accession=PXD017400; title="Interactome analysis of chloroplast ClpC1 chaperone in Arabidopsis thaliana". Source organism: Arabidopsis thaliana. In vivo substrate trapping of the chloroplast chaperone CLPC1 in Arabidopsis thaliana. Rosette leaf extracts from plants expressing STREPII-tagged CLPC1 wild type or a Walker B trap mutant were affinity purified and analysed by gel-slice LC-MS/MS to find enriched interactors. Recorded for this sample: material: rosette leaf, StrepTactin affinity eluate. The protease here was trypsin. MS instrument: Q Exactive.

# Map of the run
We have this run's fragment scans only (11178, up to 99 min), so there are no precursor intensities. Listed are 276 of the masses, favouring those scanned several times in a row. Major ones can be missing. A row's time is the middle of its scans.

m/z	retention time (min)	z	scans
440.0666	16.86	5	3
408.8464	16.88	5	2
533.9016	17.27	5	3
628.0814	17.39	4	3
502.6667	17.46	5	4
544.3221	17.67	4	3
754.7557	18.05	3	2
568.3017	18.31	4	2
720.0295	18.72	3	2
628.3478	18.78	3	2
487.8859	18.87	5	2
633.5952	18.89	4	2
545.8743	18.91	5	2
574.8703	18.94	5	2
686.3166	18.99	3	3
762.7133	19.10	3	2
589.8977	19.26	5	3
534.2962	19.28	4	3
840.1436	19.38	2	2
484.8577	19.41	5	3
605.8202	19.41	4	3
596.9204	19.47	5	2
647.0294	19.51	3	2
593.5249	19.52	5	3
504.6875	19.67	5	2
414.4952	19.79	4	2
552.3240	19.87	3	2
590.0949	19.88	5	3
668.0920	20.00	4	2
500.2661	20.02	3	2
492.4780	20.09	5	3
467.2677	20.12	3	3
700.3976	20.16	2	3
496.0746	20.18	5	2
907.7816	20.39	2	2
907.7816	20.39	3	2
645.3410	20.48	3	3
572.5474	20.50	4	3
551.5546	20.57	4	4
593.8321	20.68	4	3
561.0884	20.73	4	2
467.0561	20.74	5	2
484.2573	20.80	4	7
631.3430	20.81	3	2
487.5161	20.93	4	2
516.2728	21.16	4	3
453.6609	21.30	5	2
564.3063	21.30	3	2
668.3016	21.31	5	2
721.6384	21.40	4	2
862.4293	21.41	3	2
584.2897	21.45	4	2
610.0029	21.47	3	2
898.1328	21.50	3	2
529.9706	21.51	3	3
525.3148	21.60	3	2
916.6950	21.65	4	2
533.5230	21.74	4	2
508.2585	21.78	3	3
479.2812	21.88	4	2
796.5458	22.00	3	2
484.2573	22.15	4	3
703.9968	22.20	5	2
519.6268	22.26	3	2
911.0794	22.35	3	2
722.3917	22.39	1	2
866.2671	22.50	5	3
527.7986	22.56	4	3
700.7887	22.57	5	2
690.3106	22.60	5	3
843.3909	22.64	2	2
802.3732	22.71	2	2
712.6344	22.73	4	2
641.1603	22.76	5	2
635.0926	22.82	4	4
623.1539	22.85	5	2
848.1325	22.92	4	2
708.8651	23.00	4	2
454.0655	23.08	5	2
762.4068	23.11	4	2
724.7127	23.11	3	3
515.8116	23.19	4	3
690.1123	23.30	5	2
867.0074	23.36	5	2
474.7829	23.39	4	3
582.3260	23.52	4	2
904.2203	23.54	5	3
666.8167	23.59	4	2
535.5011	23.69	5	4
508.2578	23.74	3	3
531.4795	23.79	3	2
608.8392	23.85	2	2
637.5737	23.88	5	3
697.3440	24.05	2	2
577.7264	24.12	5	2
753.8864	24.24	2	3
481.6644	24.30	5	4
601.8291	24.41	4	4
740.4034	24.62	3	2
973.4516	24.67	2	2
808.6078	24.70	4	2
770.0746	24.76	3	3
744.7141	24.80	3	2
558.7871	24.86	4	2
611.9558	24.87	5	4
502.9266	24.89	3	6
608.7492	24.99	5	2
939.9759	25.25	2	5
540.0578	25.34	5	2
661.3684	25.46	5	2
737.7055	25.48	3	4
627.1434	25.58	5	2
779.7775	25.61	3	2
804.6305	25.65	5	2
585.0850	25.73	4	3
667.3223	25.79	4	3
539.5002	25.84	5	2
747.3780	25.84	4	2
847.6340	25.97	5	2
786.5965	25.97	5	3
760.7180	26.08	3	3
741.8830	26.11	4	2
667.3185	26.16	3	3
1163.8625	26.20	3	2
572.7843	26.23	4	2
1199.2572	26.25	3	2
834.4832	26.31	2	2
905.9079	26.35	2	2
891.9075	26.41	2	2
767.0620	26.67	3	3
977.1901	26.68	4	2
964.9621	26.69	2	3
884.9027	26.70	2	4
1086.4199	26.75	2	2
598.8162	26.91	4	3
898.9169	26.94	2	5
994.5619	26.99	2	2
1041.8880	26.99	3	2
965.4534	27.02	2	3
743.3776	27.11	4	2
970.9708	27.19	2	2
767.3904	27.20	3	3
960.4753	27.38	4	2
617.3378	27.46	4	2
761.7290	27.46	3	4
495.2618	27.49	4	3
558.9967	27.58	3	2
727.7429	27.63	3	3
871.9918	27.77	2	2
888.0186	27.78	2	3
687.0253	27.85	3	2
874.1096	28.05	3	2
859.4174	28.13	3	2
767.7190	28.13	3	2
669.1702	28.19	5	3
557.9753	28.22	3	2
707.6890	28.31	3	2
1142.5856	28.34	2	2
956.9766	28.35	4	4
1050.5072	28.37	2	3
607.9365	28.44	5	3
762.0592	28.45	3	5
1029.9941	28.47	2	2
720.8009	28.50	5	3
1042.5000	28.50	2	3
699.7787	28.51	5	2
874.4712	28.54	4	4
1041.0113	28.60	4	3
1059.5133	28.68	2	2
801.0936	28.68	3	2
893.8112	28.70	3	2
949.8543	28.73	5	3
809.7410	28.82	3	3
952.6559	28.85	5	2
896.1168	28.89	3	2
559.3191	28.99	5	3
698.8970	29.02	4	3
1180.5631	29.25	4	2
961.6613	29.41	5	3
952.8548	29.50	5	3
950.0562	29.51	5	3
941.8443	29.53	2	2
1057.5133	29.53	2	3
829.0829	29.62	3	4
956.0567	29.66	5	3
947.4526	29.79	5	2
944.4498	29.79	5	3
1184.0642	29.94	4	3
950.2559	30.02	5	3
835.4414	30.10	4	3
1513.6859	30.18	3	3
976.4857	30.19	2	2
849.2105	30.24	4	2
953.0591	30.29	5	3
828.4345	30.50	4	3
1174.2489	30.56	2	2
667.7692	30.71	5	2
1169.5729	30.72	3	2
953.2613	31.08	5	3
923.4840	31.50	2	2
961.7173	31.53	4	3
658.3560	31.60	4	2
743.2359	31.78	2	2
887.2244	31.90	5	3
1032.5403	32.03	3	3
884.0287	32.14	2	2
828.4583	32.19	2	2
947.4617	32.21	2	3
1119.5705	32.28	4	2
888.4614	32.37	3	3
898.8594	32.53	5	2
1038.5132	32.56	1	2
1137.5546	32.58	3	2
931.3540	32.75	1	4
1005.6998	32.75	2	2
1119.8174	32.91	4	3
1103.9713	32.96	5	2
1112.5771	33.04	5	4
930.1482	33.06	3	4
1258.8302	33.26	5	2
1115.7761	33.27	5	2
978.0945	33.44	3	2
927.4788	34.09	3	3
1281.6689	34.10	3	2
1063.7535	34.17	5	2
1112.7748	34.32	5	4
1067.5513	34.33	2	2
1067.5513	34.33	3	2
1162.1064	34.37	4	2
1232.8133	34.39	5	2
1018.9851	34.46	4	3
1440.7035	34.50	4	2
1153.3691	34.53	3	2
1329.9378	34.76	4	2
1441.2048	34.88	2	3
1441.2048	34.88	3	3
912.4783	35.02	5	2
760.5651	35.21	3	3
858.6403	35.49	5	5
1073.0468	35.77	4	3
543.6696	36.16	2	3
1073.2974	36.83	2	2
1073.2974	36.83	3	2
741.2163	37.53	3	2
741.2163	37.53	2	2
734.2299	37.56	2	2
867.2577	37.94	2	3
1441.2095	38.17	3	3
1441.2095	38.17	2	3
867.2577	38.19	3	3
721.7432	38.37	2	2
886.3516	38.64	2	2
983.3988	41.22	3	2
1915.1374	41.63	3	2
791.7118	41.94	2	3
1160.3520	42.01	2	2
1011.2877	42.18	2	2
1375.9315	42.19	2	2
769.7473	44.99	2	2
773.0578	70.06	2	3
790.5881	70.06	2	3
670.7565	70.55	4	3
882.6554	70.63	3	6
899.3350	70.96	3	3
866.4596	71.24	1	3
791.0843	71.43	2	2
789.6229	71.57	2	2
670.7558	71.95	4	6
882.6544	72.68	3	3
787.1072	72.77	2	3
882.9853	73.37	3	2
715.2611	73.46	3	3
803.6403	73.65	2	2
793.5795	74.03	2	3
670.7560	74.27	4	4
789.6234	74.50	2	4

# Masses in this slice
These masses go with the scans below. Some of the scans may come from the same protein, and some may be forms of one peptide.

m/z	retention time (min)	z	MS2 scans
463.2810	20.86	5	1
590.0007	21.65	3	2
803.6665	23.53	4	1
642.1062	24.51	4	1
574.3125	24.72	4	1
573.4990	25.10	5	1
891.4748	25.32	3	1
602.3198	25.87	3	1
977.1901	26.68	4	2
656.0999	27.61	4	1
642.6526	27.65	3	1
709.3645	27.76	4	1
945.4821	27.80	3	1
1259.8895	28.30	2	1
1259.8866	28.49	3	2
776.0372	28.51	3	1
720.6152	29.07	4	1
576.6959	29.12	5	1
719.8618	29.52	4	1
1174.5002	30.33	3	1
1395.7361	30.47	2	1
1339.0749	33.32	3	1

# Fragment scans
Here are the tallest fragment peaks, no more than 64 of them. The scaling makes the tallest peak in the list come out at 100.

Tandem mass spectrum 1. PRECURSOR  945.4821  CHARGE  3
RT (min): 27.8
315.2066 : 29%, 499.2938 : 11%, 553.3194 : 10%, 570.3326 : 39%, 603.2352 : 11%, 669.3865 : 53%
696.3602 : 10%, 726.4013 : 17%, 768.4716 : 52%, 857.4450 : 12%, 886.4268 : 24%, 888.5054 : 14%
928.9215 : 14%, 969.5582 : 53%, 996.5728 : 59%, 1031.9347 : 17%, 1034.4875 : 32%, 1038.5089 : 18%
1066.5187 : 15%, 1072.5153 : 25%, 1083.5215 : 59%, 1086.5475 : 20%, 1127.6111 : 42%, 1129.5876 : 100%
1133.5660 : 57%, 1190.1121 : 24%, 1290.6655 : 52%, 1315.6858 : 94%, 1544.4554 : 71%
Peptide candidates:
- AAGEKLVVLDMYTQWC[Carbamidomethyl]GPC[Carbamidomethyl]KVIAPK (confidence 90%)
Fragment annotation: 315.21 y3 | 969.56 y9 | 1129.59 y10 | 1315.69 y11 | 1083.52 y18²⁺ | 570.33 b6 | 669.39 b7 | 768.47 b8 | 996.57 b10 | 1127.61 b11 | 1290.67 b12 | 696.36 b13²⁺

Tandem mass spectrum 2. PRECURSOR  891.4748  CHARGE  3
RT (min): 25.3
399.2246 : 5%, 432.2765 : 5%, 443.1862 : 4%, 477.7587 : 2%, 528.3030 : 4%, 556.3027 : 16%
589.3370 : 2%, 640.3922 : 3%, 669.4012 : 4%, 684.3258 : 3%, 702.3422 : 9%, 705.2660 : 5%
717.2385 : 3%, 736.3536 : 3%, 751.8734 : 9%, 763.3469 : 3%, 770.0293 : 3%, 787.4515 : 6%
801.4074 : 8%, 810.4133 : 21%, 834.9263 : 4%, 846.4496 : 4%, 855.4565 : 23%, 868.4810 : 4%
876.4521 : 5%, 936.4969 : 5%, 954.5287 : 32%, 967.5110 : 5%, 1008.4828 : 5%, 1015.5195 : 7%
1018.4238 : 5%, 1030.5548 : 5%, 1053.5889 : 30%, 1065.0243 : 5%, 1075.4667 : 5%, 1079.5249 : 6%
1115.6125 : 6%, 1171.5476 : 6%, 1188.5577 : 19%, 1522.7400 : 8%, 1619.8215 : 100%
Peptide candidates:
- GQEKIIADVVPSEEFDKNAGIKSVV (confidence 90%)
Fragment annotation: 432.28 y4 | 589.34 y11²⁺ | 1619.82 y15 | 810.41 y15²⁺ | 1115.61 y21²⁺ | 556.30 b5 | 669.40 b6 | 855.46 b8 | 954.53 b9 | 477.76 b9²⁺ | 1053.59 b10 | 801.41 y15-H2O²⁺ | 936.50 b9-H2O | 399.22 internal IADV | 705.27 internal PSEEFD

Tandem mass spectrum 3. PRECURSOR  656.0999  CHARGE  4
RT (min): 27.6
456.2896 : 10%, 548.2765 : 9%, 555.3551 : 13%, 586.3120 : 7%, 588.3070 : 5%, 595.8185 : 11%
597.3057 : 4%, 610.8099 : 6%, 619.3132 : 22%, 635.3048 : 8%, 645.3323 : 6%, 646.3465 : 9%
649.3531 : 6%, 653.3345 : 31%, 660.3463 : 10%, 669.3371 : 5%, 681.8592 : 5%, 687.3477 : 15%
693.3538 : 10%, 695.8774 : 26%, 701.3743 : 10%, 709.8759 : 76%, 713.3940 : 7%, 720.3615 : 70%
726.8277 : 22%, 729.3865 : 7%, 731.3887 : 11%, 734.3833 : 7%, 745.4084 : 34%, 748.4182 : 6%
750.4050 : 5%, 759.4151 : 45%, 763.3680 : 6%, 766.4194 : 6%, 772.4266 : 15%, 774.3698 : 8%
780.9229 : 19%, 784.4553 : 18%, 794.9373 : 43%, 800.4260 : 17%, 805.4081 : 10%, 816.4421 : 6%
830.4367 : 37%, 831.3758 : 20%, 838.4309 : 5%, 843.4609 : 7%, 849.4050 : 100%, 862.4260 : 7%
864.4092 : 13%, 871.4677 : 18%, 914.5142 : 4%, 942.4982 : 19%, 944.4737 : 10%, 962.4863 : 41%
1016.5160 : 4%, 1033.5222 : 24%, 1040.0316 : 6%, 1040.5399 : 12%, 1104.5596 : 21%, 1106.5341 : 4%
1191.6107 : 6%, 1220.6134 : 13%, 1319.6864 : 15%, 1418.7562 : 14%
Peptide candidates:
- VVKEVTGAKYDDLVAAIETARSAASG (confidence 99%)
Fragment annotation: 548.28 y6 | 619.31 y7 | 720.36 y8 | 849.41 y9 | 962.49 y10 | 1033.52 y11 | 1104.56 y12 | 555.36 b5 | 784.46 b8 | 595.82 b11²⁺ | 653.33 b12²⁺ | 1418.76 b13 | 709.88 b13²⁺ | 759.42 b14²⁺ | 794.94 b15²⁺ | 830.44 b16²⁺ | 944.47 y10-H2O | 701.37 b13-NH3²⁺ | 750.41 b14-H2O²⁺ | 942.50 b18-H2O²⁺

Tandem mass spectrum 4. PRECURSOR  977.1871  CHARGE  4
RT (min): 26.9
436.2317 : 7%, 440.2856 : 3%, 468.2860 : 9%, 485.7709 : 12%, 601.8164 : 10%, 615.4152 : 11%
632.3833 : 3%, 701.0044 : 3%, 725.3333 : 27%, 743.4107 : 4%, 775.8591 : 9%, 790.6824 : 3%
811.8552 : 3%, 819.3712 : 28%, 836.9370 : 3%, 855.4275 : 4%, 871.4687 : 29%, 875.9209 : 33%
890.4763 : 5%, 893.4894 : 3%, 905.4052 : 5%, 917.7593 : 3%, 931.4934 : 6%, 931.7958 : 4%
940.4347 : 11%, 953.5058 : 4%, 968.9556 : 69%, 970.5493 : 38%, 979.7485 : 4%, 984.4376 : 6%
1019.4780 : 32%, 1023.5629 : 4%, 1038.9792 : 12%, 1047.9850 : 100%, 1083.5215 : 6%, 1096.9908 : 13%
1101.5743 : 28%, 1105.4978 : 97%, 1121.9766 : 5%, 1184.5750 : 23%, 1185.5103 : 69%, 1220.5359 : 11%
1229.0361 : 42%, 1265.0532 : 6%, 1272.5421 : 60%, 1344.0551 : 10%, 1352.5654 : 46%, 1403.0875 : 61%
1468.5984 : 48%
Peptide candidates:
- TPLGVFQQVMTC[Carbamidomethyl]SSC[Carbamidomethyl]N[Deamidated]GTGEISTPC[Carbamidomethyl]GTC[Carbamidomethyl]SGDGRVRK (confidence 95%)
Fragment annotation: 615.42 y5 | 725.33 y13²⁺ | 775.86 y14²⁺ | 819.37 y15²⁺ | 875.92 y16²⁺ | 940.43 y17²⁺ | 968.96 y18²⁺ | 1019.48 y19²⁺ | 1047.99 y20²⁺ | 1105.50 y21²⁺ | 1185.51 y22²⁺ | 790.68 y22³⁺ | 1229.04 y23²⁺ | 1272.54 y24²⁺ | 1352.57 y25²⁺ | 1403.09 y26²⁺ | 1468.60 y27²⁺ | 468.29 b5 | 743.41 b7 | 871.47 b8 | 970.55 b9 | 1101.57 b10 | 1038.98 y20-H2O²⁺ | 1096.99 y21-NH3²⁺ | 1220.54 y23-NH3²⁺ | 1344.06 y25-NH3²⁺ | 953.51 b9-NH3 | 440.29 a5

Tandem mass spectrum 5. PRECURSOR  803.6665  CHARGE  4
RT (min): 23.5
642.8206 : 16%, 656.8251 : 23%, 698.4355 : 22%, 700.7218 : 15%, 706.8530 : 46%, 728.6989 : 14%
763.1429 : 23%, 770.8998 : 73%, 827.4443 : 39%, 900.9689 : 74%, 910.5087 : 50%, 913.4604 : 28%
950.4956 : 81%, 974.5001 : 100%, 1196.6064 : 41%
Peptide candidates:
- YKALSEKYDDVVFLKLDC[Carbamidomethyl]NPDNRPLAK (confidence 90%)
Fragment annotation: 698.44 y6 | 910.51 y8 | 706.85 y12²⁺ | 770.90 y13²⁺ | 827.44 y14²⁺ | 900.97 y15²⁺ | 950.50 y16²⁺ | 1196.61 y20²⁺ | 656.83 b11²⁺

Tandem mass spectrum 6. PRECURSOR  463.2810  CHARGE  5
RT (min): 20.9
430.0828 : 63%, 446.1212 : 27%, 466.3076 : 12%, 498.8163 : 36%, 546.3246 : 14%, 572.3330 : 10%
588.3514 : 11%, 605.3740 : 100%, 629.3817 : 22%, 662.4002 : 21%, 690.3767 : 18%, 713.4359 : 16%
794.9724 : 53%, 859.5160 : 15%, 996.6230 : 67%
Peptide candidates:
- AASVVAPKYTSIKPLGDRVLVK (confidence 60%)
Fragment annotation: 996.62 y9 | 498.82 y9²⁺ | 713.44 y13²⁺ | 794.97 y14²⁺ | 605.37 y16³⁺

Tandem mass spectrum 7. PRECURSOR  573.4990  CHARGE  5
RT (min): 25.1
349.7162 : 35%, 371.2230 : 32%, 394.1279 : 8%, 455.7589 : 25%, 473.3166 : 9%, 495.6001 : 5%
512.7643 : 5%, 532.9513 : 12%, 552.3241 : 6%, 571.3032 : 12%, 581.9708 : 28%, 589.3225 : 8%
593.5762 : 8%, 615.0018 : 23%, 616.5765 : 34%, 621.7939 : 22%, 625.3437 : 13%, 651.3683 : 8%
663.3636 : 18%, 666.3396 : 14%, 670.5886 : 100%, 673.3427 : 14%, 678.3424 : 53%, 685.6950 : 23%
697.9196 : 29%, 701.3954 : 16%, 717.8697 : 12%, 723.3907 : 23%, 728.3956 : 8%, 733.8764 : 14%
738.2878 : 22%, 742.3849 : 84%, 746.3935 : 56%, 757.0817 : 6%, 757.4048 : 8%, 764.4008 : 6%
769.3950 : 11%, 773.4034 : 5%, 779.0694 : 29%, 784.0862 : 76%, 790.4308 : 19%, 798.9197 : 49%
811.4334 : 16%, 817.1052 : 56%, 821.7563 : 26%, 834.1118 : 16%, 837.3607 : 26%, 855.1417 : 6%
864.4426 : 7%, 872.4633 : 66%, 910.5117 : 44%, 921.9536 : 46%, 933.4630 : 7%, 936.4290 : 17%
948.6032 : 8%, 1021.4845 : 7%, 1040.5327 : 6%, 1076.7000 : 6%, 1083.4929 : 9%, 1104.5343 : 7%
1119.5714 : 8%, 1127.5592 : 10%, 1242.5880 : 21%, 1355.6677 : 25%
Peptide candidates:
- ALSEKYDDVVFLKLDCNPDNRPLAK (confidence 90%)
Fragment annotation: 349.72 y6²⁺ | 910.51 y8 | 455.76 y8²⁺ | 1127.56 y10 | 1242.59 y11 | 621.79 y11²⁺ | 1355.67 y12 | 678.34 y12²⁺ | 742.38 y13²⁺ | 798.92 y14²⁺ | 532.95 y14³⁺ | 872.46 y15²⁺ | 581.97 y15³⁺ | 615.00 y16³⁺ | 779.07 y20³⁺ | 821.76 y21³⁺ | 1021.48 b9 | 811.43 b14²⁺ | 733.88 y13-NH3²⁺ | 790.43 y14-NH3²⁺ | 746.39 b13-NH3²⁺

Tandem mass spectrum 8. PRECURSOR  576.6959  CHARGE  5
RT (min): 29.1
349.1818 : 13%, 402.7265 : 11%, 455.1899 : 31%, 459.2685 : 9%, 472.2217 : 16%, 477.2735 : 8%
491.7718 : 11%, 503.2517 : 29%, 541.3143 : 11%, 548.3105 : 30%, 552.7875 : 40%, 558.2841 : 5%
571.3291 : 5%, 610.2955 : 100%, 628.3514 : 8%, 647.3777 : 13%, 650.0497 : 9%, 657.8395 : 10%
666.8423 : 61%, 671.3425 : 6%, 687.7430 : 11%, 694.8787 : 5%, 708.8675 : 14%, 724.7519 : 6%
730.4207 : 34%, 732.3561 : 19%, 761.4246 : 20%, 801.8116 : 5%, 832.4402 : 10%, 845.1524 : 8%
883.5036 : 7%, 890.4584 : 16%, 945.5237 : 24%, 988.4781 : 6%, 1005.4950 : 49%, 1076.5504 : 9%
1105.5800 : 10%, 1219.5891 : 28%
Peptide candidates:
- WGLDPKEKAMFLMIDVDENVAKSSR (confidence 99%)
Fragment annotation: 349.18 y3 | 477.27 y4 | 548.31 y5 | 647.38 y6 | 761.42 y7 | 890.46 y8 | 1005.50 y9 | 503.25 y9²⁺ | 552.79 y10²⁺ | 1219.59 y11 | 610.30 y11²⁺ | 666.84 y12²⁺ | 732.36 y13²⁺ | 472.22 b4 | 708.87 b12²⁺ | 459.27 y4-H2O | 988.48 y9-NH3 | 657.84 y12-H2O²⁺

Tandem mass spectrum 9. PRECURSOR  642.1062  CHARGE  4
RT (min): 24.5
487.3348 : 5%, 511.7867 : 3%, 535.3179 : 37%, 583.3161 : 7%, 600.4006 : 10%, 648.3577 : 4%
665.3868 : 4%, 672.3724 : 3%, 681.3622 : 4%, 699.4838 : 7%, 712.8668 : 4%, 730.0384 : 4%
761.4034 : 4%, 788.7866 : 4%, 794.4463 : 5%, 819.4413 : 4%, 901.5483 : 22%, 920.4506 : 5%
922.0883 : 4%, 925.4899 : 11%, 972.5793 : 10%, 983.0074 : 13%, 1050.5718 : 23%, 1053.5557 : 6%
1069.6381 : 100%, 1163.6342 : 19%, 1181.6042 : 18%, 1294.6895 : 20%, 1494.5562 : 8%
Peptide candidates:
- AMIQQPRVPSSGLMPASDVLIRAK (confidence 90%)
Fragment annotation: 487.33 y4 | 699.48 y6 | 901.55 y8 | 972.58 y9 | 1069.64 y10 | 535.32 y10²⁺ | 665.39 y19³⁺

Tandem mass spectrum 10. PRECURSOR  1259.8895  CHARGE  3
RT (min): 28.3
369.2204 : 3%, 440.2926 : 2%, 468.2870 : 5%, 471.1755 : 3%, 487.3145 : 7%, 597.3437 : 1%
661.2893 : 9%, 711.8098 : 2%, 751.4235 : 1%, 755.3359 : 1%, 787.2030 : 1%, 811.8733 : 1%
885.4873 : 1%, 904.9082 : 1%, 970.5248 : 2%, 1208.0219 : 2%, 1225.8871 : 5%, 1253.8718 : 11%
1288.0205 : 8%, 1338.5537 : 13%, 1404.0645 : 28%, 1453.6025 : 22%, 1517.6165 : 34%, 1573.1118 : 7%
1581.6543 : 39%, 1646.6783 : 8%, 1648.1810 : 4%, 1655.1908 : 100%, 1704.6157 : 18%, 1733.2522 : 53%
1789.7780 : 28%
Peptide candidates:
- TPLGVFQQVMTC[Carbamidomethyl]SSC[Carbamidomethyl]NGTGEISTPC[Carbamidomethyl]GTC[Carbamidomethyl]SGDGRVR at M+1 (confidence 99%)
Fragment annotation: 487.31 y4 | 661.29 y12²⁺ | 711.81 y13²⁺ | 755.34 y14²⁺ | 811.87 y15²⁺ | 904.91 y17²⁺ | 1208.02 y23²⁺ | 1288.02 y24²⁺ | 1338.55 y25²⁺ | 1404.06 y26²⁺ | 1453.60 y27²⁺ | 1517.62 y28²⁺ | 1581.65 y29²⁺ | 1655.19 y30²⁺ | 1733.25 y32²⁺ | 1789.78 y33²⁺ | 369.22 b4 | 468.29 b5 | 970.52 b9 | 1646.68 y30-NH3²⁺ | 597.34 b6-H2O | 1253.87 prec-NH3³⁺

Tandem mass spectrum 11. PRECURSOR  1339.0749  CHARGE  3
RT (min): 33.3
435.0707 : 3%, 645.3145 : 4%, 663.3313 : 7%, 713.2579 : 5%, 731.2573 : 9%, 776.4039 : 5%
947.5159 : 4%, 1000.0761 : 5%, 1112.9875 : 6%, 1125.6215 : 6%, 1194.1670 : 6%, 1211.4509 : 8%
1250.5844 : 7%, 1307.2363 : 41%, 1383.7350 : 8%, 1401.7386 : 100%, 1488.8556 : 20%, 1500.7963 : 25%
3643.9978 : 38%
Peptide candidates:
- ISYIDAILGTTLKVPTVDGTVDLKVPAGTQPSTTLVMAK at M+1 (confidence 60%)
Fragment annotation: 947.52 y9 | 1401.74 y14 | 1500.80 y15 | 663.33 b6 | 776.40 b7 | 1488.86 b14 | 1307.24 b25²⁺ | 1383.74 y14-H2O | 645.31 b6-H2O

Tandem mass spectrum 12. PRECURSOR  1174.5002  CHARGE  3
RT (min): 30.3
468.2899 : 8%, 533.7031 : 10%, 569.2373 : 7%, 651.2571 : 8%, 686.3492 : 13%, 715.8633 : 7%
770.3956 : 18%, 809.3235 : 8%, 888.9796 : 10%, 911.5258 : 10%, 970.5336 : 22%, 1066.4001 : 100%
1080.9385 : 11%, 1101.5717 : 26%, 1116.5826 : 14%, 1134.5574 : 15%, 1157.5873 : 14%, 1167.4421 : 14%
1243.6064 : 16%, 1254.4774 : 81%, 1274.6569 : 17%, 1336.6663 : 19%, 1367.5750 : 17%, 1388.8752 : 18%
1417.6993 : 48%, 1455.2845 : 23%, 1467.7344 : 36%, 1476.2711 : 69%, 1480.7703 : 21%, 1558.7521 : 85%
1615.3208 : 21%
Against scan 4, the neutral mass is about 384.24 Da lighter. The peaks in common include that scan's b5, b9 and b10.
Peptide candidates:
- TPLGVFQQVMTC[Carbamidomethyl]SSC[Carbamidomethyl]NGTGEISTPC[Carbamidomethyl]GTC[Carbamidomethyl]SGDGR (confidence 90%)
Fragment annotation: 651.26 y6 | 809.32 y8 | 1066.40 y10 | 533.70 y10²⁺ | 1167.44 y11 | 1254.48 y12 | 1367.58 y13 | 468.29 b5 | 970.53 b9 | 1101.57 b10

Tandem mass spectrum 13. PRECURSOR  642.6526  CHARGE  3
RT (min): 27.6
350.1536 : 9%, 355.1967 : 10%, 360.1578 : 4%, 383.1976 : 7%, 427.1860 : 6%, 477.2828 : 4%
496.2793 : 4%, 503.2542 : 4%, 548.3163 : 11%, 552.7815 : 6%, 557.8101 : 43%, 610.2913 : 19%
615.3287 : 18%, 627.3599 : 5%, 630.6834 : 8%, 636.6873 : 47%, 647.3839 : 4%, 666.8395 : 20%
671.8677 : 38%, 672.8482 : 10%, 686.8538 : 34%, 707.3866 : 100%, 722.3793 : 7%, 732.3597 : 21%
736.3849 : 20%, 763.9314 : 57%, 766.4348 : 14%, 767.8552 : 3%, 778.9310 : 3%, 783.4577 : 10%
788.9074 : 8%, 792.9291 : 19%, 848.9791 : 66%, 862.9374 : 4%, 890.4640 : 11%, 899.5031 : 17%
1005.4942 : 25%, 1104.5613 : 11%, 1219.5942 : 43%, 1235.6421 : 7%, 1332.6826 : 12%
Against scan 8, this peptide measures about 953.51 Da lighter. Shared peaks include scan 8's y8, y9, y9²⁺, y10²⁺, y11, y11²⁺, y12²⁺ and y13²⁺.
Peptide candidates:
- AMFLMIDVDENVAKSSR (confidence 99%)
Fragment annotation: 477.28 y4 | 548.32 y5 | 647.38 y6 | 890.46 y8 | 1005.49 y9 | 503.25 y9²⁺ | 1104.56 y10 | 552.78 y10²⁺ | 1219.59 y11 | 610.29 y11²⁺ | 1332.68 y12 | 666.84 y12²⁺ | 732.36 y13²⁺ | 788.91 y14²⁺ | 350.15 b3 | 360.16 internal MID

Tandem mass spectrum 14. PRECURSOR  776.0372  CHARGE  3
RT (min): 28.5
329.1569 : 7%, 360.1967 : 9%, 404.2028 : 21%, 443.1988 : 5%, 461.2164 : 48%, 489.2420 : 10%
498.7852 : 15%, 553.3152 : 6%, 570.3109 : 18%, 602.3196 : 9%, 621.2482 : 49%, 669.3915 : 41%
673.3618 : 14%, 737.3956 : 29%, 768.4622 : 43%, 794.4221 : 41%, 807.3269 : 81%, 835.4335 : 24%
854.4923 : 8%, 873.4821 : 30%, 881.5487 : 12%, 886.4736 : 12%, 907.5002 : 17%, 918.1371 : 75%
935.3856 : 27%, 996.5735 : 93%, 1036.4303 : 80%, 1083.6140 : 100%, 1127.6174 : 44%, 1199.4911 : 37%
Relative to scan 1, this peptide measures about 508.33 Da lighter. The peaks in common include that scan's b7, b8, b10 and b11. Shifted by that mass: that scan's y9 to 461.22 (y4 here), y10 to 621.25 (y5 here).
Peptide candidates:
- AAGEKLVVLDMYTQWC[Carbamidomethyl]GPC[Carbamidomethyl]K (confidence 99%)
Fragment annotation: 461.22 y4 | 621.25 y5 | 807.33 y6 | 935.39 y7 | 1036.43 y8 | 1199.49 y9 | 669.39 b7 | 768.46 b8 | 881.55 b9 | 996.57 b10 | 498.79 b10²⁺ | 1127.62 b11

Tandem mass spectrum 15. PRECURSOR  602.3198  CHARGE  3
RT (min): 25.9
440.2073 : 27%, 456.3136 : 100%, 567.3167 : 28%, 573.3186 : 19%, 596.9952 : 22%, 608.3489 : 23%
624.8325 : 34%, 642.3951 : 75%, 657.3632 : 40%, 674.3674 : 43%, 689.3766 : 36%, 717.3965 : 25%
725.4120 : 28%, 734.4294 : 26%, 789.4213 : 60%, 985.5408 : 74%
Peptide candidates:
- QVTEVDKDTFWPIVK (confidence 90%)
Fragment annotation: 456.31 y4 | 642.40 y5 | 567.32 y9²⁺ | 624.83 y10²⁺ | 674.37 y11²⁺ | 789.42 y13²⁺ | 440.21 b4-H2O

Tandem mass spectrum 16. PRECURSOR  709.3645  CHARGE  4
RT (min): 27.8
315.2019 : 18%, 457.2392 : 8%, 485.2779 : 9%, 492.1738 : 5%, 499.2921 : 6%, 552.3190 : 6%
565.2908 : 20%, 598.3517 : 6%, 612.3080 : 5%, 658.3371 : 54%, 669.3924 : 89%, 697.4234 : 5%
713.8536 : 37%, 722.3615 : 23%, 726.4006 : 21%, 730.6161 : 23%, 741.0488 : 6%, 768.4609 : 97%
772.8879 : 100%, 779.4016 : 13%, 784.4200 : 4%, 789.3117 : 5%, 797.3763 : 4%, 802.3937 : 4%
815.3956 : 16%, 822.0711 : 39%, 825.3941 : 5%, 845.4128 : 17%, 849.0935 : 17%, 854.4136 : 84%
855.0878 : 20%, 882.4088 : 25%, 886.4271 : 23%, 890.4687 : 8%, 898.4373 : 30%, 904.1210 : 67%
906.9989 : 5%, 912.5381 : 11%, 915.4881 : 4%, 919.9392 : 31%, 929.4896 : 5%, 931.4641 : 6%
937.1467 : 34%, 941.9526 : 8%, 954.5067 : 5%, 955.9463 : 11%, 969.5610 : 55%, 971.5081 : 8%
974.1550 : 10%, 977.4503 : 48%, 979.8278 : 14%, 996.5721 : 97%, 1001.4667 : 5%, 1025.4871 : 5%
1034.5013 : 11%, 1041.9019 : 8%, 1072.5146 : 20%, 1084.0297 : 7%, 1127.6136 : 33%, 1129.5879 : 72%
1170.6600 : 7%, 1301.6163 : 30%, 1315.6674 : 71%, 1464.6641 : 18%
The same neutral mass as scan 1, at another charge and at about the same time. The peaks in common include that scan's b7, b8, b10, b11, y3, y9, y10 and y11.
Peptide candidates:
- AAGEKLVVLDMYTQWC[Carbamidomethyl]GPC[Carbamidomethyl]KVIAPK (confidence 99%)
Fragment annotation: 315.20 y3 | 912.54 y8 | 969.56 y9 | 485.28 y9²⁺ | 1129.59 y10 | 565.29 y10²⁺ | 1315.67 y11 | 658.34 y11²⁺ | 722.36 y12²⁺ | 772.89 y13²⁺ | 854.41 y14²⁺ | 919.94 y15²⁺ | 977.45 y16²⁺ | 457.24 b5 | 669.39 b7 | 768.46 b8 | 996.57 b10 | 1127.61 b11 | 713.85 y12-NH3²⁺ | 845.41 y14-H2O²⁺ | 1025.49 y17-NH3²⁺ | 552.32 b6-H2O | 1001.47 b18-H2O²⁺

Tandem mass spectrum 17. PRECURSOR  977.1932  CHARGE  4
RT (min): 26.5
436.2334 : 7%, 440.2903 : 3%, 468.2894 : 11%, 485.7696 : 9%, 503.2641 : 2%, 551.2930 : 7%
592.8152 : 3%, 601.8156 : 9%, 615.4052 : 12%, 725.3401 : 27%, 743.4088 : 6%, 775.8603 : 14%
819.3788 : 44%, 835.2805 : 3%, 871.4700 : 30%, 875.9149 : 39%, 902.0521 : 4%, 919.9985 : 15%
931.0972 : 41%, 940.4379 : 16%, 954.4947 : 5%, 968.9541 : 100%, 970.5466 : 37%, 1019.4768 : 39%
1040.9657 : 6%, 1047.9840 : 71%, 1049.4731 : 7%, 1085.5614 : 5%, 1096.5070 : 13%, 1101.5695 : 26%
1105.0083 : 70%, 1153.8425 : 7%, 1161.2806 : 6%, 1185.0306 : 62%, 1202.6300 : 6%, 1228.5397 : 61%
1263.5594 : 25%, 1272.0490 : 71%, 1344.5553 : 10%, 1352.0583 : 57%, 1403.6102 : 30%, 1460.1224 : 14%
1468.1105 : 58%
Peptide candidates:
- TPLGVFQQVMTC[Carbamidomethyl]SSC[Carbamidomethyl]NGTGEISTPC[Carbamidomethyl]GTC[Carbamidomethyl]SGDGRVRK at M+1 (confidence 98%)
Fragment annotation: 615.41 y5 | 725.34 y13²⁺ | 775.86 y14²⁺ | 819.38 y15²⁺ | 875.91 y16²⁺ | 940.44 y17²⁺ | 968.95 y18²⁺ | 1019.48 y19²⁺ | 1047.98 y20²⁺ | 1105.01 y21²⁺ | 1185.03 y22²⁺ | 1228.54 y23²⁺ | 1272.05 y24²⁺ | 1352.06 y25²⁺ | 1468.11 y27²⁺ | 468.29 b5 | 743.41 b7 | 871.47 b8 | 970.55 b9 | 1101.57 b10 | 1202.63 b11 | 1096.51 y21-NH3²⁺ | 1263.56 y24-NH3²⁺ | 440.29 a5 | 503.26 internal VFQQ

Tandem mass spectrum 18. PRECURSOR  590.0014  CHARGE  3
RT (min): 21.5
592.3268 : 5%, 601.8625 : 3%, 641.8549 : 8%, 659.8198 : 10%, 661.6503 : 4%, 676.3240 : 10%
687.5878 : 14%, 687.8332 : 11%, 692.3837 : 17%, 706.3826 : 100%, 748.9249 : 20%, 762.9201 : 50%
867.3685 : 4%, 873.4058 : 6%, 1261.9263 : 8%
Peptide candidates:
- MRGDQLVRVQVEIPK (confidence 90%)
Fragment annotation: 592.33 b10²⁺ | 641.85 b11²⁺ | 706.38 b12²⁺ | 762.92 b13²⁺

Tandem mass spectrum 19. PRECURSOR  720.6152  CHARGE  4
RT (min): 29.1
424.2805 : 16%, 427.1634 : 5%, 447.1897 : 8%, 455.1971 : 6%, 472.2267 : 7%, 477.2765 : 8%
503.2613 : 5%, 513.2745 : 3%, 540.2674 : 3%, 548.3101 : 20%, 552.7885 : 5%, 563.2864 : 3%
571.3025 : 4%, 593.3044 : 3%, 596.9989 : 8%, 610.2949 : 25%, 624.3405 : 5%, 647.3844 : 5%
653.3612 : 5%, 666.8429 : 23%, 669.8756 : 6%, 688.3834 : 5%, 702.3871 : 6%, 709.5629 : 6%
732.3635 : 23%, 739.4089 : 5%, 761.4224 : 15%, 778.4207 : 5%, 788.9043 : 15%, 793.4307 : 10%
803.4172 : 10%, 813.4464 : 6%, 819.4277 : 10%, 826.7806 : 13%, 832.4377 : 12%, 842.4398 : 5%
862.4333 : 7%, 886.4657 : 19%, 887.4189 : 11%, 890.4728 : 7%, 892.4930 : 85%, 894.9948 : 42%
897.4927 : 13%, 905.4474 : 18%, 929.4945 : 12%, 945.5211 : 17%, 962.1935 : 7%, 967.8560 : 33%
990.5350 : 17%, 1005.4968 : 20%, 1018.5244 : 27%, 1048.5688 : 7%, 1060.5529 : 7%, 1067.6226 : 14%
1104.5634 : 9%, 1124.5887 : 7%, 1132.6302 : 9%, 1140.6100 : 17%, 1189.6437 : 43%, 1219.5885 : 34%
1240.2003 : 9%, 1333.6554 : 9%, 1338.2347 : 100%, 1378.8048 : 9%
The same neutral mass as scan 8, at another charge and at about the same time. Shared peaks include scan 8's y8, y9, y9²⁺, y10²⁺, y11, y11²⁺, y12²⁺ and y13²⁺.
Peptide candidates:
- WGLDPKEKAMFLMIDVDENVAKSSR (confidence 99%)
Fragment annotation: 477.28 y4 | 548.31 y5 | 647.38 y6 | 761.42 y7 | 890.47 y8 | 1005.50 y9 | 503.26 y9²⁺ | 1104.56 y10 | 552.79 y10²⁺ | 1219.59 y11 | 610.29 y11²⁺ | 666.84 y12²⁺ | 732.36 y13²⁺ | 788.90 y14²⁺ | 862.43 y15²⁺ | 803.42 y21³⁺ | 472.23 b4 | 513.27 b9²⁺ | 1018.52 y18-H2O²⁺

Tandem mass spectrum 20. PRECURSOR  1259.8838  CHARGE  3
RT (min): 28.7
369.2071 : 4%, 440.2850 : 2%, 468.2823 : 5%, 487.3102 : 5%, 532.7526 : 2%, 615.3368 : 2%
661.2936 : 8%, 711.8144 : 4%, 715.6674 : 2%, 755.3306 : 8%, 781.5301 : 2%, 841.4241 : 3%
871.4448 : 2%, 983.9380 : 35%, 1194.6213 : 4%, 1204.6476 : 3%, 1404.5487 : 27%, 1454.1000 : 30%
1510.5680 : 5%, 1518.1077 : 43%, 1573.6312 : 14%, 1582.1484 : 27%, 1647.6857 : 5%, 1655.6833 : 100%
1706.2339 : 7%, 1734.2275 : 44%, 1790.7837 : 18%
Against scan 4, the neutral mass is about 128.09 Da lighter. Recurring here: scan 4's b5. Moved by the same mass, divided by the ion's charge: that scan's y13²⁺ to 661.29 (y12²⁺ here), y14²⁺ to 711.81 (y13²⁺ here), y15²⁺ to 755.33 (y14²⁺ here), y20²⁺ to 983.94 (y19²⁺ here), y27²⁺ to 1404.55 (y26²⁺ here).
Peptide candidates:
- TPLGVFQQVMTC[Carbamidomethyl]SSC[Carbamidomethyl]N[Deamidated]GTGEISTPC[Carbamidomethyl]GTC[Carbamidomethyl]SGDGRVR (confidence 90%)
Fragment annotation: 487.31 y4 | 532.75 y10²⁺ | 661.29 y12²⁺ | 711.81 y13²⁺ | 755.33 y14²⁺ | 983.94 y19²⁺ | 1404.55 y26²⁺ | 1454.10 y27²⁺ | 1518.11 y28²⁺ | 1582.15 y29²⁺ | 1655.68 y30²⁺ | 369.21 b4 | 468.28 b5 | 1790.78 y17-H2O | 1573.63 y29-NH3²⁺ | 440.29 a5

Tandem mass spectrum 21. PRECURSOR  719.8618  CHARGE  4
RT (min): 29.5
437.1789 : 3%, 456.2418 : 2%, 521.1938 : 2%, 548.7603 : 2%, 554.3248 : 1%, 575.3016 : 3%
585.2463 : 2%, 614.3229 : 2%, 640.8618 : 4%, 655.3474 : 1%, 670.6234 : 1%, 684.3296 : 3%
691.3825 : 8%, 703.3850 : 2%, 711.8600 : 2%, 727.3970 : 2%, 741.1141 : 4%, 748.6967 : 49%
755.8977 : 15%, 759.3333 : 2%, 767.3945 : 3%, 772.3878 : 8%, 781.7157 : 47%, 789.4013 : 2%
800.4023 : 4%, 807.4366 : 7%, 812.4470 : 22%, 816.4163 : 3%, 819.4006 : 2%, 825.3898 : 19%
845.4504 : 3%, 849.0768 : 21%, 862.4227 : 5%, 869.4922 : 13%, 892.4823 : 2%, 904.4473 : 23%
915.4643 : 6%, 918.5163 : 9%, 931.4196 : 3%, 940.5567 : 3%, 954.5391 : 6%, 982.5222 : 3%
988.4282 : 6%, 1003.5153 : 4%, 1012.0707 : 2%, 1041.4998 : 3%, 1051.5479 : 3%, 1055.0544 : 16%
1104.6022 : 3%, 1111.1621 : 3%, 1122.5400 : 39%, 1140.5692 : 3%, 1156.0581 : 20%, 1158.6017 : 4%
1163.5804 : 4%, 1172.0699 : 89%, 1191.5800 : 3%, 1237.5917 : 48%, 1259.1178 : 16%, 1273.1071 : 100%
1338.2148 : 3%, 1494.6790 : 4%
Peptide candidates:
- YAGNDFKGKDGSNYIALRASDVMAILS (confidence 90%)
Fragment annotation: 862.42 y24³⁺ | 521.19 b5 | 548.76 b10²⁺ | 759.33 b14²⁺ | 1122.54 b21²⁺ | 748.70 b21³⁺ | 1172.07 b22²⁺ | 781.72 b22³⁺ | 1237.59 b23²⁺ | 825.39 b23³⁺ | 1273.11 b24²⁺ | 849.08 b24³⁺ | 1158.60 y11-NH3 | 1003.52 y19-H2O²⁺

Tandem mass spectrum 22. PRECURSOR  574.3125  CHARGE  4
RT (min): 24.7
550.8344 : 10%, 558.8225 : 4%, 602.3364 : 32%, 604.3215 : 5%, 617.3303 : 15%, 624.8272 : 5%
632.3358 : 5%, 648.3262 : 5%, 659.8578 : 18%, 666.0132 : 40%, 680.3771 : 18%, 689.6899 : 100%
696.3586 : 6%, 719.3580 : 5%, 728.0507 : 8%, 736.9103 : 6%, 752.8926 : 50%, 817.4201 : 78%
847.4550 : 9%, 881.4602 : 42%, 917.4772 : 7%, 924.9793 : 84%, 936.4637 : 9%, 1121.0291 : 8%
Peptide candidates:
- LLAFSKEWDSIRPHFYKR at M+1 (confidence 99%)
Fragment annotation: 847.46 y6 | 558.82 y8²⁺ | 602.34 y9²⁺ | 659.86 y10²⁺ | 752.89 y11²⁺ | 817.42 y12²⁺ | 881.46 y13²⁺ | 924.98 y14²⁺ | 666.01 y15³⁺ | 689.69 y16³⁺

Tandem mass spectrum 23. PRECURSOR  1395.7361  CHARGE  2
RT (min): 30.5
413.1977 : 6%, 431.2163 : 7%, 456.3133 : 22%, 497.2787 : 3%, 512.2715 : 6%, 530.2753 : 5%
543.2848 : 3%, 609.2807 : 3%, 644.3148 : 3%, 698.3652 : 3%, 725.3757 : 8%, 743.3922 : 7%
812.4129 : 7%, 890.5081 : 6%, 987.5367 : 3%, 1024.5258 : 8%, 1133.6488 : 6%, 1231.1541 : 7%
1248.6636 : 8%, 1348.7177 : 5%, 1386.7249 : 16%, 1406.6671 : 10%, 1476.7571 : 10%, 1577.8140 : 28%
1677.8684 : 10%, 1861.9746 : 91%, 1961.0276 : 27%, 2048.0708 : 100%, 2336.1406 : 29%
Peptide candidates:
- SLETVNVSVGQVTEVDKDTFWPIVK (confidence 99%)
Fragment annotation: 456.31 y4 | 890.51 y7 | 1133.65 y9 | 1248.66 y10 | 1476.76 y12 | 1577.81 y13 | 1861.97 y16 | 1961.03 y17 | 2048.07 y18 | 1024.53 y18²⁺ | 1231.15 y22²⁺ | 431.22 b4 | 530.28 b5 | 644.31 b6 | 743.39 b7 | 987.54 y8-H2O | 413.20 b4-H2O | 512.27 b5-H2O | 725.38 b7-H2O | 812.41 b8-H2O | 1386.72 prec-H2O²⁺

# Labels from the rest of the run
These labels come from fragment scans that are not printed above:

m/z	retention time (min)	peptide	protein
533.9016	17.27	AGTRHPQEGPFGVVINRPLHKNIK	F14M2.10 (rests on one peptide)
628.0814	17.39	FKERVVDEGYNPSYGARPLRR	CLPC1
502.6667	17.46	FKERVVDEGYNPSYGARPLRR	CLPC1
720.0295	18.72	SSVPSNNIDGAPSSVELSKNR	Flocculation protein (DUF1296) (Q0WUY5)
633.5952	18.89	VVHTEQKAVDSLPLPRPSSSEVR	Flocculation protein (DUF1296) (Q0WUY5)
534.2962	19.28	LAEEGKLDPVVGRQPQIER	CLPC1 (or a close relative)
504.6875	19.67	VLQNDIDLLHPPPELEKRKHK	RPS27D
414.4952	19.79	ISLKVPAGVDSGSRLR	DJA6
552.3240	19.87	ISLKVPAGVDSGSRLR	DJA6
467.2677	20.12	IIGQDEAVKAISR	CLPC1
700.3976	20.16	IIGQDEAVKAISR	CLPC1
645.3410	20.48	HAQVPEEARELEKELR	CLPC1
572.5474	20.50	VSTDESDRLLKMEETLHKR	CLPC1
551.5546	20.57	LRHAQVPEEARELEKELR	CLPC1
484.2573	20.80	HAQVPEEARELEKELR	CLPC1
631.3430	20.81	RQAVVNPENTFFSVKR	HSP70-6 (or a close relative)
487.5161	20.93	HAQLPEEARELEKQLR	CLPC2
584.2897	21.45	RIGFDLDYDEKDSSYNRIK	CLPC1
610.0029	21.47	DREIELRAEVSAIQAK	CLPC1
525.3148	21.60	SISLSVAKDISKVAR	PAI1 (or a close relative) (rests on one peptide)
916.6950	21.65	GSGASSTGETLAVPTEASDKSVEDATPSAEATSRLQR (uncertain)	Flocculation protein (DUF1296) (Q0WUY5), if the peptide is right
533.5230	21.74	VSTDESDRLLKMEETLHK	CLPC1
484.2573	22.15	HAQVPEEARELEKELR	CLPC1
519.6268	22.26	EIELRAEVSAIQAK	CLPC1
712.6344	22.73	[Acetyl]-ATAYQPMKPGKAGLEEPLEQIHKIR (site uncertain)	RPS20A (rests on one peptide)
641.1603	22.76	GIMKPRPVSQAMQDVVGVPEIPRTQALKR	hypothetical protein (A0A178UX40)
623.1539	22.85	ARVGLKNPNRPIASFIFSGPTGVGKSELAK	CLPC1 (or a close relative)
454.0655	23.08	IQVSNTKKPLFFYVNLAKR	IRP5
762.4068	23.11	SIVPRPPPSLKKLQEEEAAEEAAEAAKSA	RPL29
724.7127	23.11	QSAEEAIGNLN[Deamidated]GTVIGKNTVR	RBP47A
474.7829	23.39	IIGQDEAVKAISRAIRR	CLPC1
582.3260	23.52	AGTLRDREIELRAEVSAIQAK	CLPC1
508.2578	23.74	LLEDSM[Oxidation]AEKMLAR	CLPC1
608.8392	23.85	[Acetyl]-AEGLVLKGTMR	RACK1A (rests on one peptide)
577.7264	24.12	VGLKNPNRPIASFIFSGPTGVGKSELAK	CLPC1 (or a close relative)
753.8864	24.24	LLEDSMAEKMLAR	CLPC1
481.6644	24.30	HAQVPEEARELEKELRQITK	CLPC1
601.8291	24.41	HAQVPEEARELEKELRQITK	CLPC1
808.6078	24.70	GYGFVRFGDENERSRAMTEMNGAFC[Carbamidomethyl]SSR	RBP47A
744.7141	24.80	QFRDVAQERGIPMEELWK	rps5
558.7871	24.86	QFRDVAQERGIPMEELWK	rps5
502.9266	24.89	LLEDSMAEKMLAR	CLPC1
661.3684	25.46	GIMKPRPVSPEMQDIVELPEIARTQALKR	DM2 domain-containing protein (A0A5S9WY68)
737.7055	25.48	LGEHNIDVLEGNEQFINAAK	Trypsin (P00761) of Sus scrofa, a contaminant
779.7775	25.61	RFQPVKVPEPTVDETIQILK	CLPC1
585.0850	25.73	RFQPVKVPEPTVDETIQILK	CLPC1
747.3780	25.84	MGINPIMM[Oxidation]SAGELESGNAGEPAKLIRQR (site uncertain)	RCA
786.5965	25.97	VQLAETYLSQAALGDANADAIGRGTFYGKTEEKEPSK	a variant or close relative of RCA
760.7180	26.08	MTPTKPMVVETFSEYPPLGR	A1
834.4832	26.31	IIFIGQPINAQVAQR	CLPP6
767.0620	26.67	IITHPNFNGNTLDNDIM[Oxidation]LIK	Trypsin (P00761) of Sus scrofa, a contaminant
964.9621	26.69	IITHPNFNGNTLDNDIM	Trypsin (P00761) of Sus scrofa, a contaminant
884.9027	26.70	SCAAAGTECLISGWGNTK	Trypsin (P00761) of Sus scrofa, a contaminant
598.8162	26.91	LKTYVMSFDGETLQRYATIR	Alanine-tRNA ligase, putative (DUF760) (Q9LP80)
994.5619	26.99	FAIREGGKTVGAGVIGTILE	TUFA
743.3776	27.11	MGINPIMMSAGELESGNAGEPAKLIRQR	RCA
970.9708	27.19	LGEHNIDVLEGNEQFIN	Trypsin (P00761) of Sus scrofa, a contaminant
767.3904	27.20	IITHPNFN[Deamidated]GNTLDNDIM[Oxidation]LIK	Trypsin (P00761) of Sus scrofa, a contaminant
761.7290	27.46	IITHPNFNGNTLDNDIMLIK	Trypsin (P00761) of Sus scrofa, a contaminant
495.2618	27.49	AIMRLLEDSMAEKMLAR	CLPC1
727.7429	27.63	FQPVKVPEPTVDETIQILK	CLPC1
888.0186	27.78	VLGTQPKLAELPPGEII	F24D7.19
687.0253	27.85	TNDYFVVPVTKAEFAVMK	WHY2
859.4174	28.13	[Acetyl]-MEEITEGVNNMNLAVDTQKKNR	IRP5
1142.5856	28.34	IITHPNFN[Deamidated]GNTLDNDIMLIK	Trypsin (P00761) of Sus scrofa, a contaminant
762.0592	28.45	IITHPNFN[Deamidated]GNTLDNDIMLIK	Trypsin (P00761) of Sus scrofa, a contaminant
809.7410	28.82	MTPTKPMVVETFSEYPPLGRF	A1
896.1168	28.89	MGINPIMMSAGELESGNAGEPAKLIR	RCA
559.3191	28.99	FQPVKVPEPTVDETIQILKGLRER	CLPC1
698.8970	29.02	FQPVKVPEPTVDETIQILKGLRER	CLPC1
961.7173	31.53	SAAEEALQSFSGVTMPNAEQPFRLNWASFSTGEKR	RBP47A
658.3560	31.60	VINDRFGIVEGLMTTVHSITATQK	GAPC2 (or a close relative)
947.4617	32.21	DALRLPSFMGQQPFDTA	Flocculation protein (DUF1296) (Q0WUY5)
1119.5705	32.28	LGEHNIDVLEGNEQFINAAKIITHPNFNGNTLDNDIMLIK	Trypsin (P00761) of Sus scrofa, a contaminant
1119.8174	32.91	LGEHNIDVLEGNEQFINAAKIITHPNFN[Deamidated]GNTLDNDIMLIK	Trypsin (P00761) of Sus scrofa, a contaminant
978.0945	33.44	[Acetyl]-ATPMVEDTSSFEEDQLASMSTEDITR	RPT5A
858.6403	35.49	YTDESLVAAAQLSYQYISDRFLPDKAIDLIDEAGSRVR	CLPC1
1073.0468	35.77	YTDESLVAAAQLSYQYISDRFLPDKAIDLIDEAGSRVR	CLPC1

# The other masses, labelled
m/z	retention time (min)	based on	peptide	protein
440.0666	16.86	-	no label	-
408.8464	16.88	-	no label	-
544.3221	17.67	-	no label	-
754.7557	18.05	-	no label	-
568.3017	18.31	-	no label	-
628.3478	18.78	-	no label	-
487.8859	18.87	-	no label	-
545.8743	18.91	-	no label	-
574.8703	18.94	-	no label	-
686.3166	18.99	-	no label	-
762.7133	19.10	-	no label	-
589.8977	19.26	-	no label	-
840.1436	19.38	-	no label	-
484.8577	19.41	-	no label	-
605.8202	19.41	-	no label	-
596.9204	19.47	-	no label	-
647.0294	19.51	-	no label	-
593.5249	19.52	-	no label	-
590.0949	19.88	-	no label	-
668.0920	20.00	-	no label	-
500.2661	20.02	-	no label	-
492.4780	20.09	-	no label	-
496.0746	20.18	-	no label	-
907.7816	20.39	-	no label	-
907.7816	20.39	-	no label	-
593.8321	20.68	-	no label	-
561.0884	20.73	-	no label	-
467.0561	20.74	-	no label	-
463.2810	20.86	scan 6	AASVVAPKYTSIKPLGDRVLVK (uncertain)	CPN20, if the peptide is right
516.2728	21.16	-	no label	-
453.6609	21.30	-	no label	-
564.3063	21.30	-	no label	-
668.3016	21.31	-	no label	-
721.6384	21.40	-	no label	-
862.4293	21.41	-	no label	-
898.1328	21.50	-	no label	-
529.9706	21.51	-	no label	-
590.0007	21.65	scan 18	MRGDQLVRVQVEIPK	DJA6
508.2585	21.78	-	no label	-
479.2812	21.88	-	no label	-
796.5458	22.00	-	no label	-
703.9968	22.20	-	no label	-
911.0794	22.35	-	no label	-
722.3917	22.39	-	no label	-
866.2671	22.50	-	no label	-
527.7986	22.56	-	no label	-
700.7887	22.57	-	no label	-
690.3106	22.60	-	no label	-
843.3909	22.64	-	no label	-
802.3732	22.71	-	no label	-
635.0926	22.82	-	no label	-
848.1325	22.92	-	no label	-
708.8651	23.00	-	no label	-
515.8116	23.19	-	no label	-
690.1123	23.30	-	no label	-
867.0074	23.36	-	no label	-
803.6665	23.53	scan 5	YKALSEKYDDVVFLKLDC[Carbamidomethyl]NPDNRPLAK	At3g02730
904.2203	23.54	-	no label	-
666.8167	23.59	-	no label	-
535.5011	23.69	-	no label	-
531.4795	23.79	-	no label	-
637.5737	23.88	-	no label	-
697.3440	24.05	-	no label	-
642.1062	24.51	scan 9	AMIQQPRVPSSGLMPASDVLIRAK	CLPR3
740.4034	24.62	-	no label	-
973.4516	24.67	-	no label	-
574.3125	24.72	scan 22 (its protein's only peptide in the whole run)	LLAFSKEWDSIRPHFYKR at M+1	Uncharacterized protein (A0A654EH73) (rests on one peptide)
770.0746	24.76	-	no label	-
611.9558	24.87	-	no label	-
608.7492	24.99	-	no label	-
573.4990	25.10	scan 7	ALSEKYDDVVFLKLDCNPDNRPLAK	At3g02730
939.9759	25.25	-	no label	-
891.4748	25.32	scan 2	GQEKIIADVVPSEEFDKNAGIKSVV	CLPR3
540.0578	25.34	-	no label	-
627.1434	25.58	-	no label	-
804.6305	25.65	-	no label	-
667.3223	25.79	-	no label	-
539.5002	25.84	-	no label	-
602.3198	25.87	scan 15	QVTEVDKDTFWPIVK	At3g02730 (or a close relative)
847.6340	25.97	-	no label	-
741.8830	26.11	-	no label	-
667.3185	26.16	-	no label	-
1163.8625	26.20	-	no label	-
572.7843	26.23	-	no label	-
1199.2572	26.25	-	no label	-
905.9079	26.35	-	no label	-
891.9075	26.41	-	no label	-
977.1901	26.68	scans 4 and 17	TPLGVFQQVMTC[Carbamidomethyl]SSC[Carbamidomethyl]NGTGEISTPC[Carbamidomethyl]GTC[Carbamidomethyl]SGDGRVRK at M+1	DJA6
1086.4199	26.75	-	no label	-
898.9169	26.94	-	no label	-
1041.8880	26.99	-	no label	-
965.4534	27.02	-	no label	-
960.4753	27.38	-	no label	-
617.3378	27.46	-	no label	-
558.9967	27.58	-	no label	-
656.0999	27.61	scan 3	VVKEVTGAKYDDLVAAIETARSAASG	At3g02730
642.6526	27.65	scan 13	AMFLMIDVDENVAKSSR	RPL4
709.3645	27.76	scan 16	AAGEKLVVLDMYTQWC[Carbamidomethyl]GPC[Carbamidomethyl]KVIAPK	At3g02730
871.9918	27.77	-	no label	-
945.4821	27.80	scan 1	AAGEKLVVLDMYTQWC[Carbamidomethyl]GPC[Carbamidomethyl]KVIAPK	At3g02730
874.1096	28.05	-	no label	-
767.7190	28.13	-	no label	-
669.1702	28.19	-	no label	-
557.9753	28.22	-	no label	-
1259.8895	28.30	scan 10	TPLGVFQQVMTC[Carbamidomethyl]SSC[Carbamidomethyl]NGTGEISTPC[Carbamidomethyl]GTC[Carbamidomethyl]SGDGRVR at M+1	DJA6
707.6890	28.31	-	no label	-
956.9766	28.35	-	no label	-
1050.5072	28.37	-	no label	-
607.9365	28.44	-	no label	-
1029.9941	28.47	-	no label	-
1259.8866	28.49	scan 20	TPLGVFQQVMTC[Carbamidomethyl]SSC[Carbamidomethyl]N[Deamidated]GTGEISTPC[Carbamidomethyl]GTC[Carbamidomethyl]SGDGRVR	DJA6
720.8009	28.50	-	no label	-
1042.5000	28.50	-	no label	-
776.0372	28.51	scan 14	AAGEKLVVLDMYTQWC[Carbamidomethyl]GPC[Carbamidomethyl]K	At3g02730
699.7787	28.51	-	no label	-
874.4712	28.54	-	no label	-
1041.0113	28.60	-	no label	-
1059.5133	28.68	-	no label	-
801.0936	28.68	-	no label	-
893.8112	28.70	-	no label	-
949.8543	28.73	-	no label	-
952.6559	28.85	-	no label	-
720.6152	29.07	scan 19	WGLDPKEKAMFLMIDVDENVAKSSR	RPL4
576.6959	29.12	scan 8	WGLDPKEKAMFLMIDVDENVAKSSR	RPL4
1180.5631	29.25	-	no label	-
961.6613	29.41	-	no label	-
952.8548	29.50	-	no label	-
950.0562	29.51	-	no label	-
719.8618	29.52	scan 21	YAGNDFKGKDGSNYIALRASDVMAILS	CPN20
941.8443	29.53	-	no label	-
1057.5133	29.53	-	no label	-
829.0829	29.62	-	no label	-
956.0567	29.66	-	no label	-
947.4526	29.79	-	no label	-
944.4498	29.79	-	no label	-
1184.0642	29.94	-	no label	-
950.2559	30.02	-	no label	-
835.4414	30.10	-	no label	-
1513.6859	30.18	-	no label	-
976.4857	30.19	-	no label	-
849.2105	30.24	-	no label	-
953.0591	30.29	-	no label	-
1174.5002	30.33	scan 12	TPLGVFQQVMTC[Carbamidomethyl]SSC[Carbamidomethyl]NGTGEISTPC[Carbamidomethyl]GTC[Carbamidomethyl]SGDGR	DJA6
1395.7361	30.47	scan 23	SLETVNVSVGQVTEVDKDTFWPIVK	At3g02730
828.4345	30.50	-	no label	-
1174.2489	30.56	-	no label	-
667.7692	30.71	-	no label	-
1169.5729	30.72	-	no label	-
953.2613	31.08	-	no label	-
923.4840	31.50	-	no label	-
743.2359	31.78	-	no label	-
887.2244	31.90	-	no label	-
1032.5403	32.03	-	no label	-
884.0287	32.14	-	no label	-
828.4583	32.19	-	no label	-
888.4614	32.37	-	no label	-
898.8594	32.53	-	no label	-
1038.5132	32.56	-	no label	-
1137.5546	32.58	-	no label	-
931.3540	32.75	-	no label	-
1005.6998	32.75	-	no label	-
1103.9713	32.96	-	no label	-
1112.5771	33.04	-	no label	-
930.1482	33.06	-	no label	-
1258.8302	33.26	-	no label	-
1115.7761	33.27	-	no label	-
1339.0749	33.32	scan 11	ISYIDAILGTTLKVPTVDGTVDLKVPAGTQPSTTLVMAK at M+1 (uncertain)	DJA6, if the peptide is right
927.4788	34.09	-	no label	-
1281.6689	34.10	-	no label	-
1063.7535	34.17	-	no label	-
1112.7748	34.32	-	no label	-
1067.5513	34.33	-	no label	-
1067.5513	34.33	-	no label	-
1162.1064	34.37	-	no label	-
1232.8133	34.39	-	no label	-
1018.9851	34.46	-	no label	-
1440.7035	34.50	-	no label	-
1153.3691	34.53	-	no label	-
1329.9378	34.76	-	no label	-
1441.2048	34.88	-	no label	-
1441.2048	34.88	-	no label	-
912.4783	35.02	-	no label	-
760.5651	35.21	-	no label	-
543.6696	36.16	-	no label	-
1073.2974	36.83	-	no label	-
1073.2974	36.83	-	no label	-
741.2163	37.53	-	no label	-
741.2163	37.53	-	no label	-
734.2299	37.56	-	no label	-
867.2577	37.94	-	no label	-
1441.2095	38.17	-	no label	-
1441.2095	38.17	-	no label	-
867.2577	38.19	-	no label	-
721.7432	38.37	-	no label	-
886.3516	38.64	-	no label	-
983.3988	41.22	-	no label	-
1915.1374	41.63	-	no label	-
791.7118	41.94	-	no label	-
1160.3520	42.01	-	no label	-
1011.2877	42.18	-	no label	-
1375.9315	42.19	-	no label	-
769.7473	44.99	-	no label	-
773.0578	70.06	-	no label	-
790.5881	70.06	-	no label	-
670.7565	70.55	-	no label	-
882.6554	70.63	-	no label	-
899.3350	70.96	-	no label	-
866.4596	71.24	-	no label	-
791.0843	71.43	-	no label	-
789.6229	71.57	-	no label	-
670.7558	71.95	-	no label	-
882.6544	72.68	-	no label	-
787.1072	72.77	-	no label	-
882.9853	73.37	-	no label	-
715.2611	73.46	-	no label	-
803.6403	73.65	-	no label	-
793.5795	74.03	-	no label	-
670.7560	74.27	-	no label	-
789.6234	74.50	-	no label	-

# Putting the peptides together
- Scans 1, 3, 5, 7, 14, 15, 16 and 23: 7 peptides of Thioredoxin F1, chloroplastic (At3g02730, Q9XFH8). These scans cover residues 59-135 and 153-178 of its 178 residues. 1 of the peptides could also come from a close relative.
- Scans 2 and 9: 2 peptides of ATP-dependent Clp protease proteolytic subunit-related protein 3, chloroplastic (CLPR3, Q8L770). These scans cover residues 231-254 and 306-330 of its 330 residues.
- Scans 4, 10, 12, 17, 18 and 20: 4 peptides of Chaperone protein dnaJ A6, chloroplastic (DJA6, Q9SJZ7). These scans cover residues 256-291 and 401-415 of its 442 residues. Scan 11 may belong here too.
- Scans 8, 13 and 19: 2 peptides of Large ribosomal subunit protein uL4c (RPL4, O50061). These scans cover residues 199-223 of its 282 residues.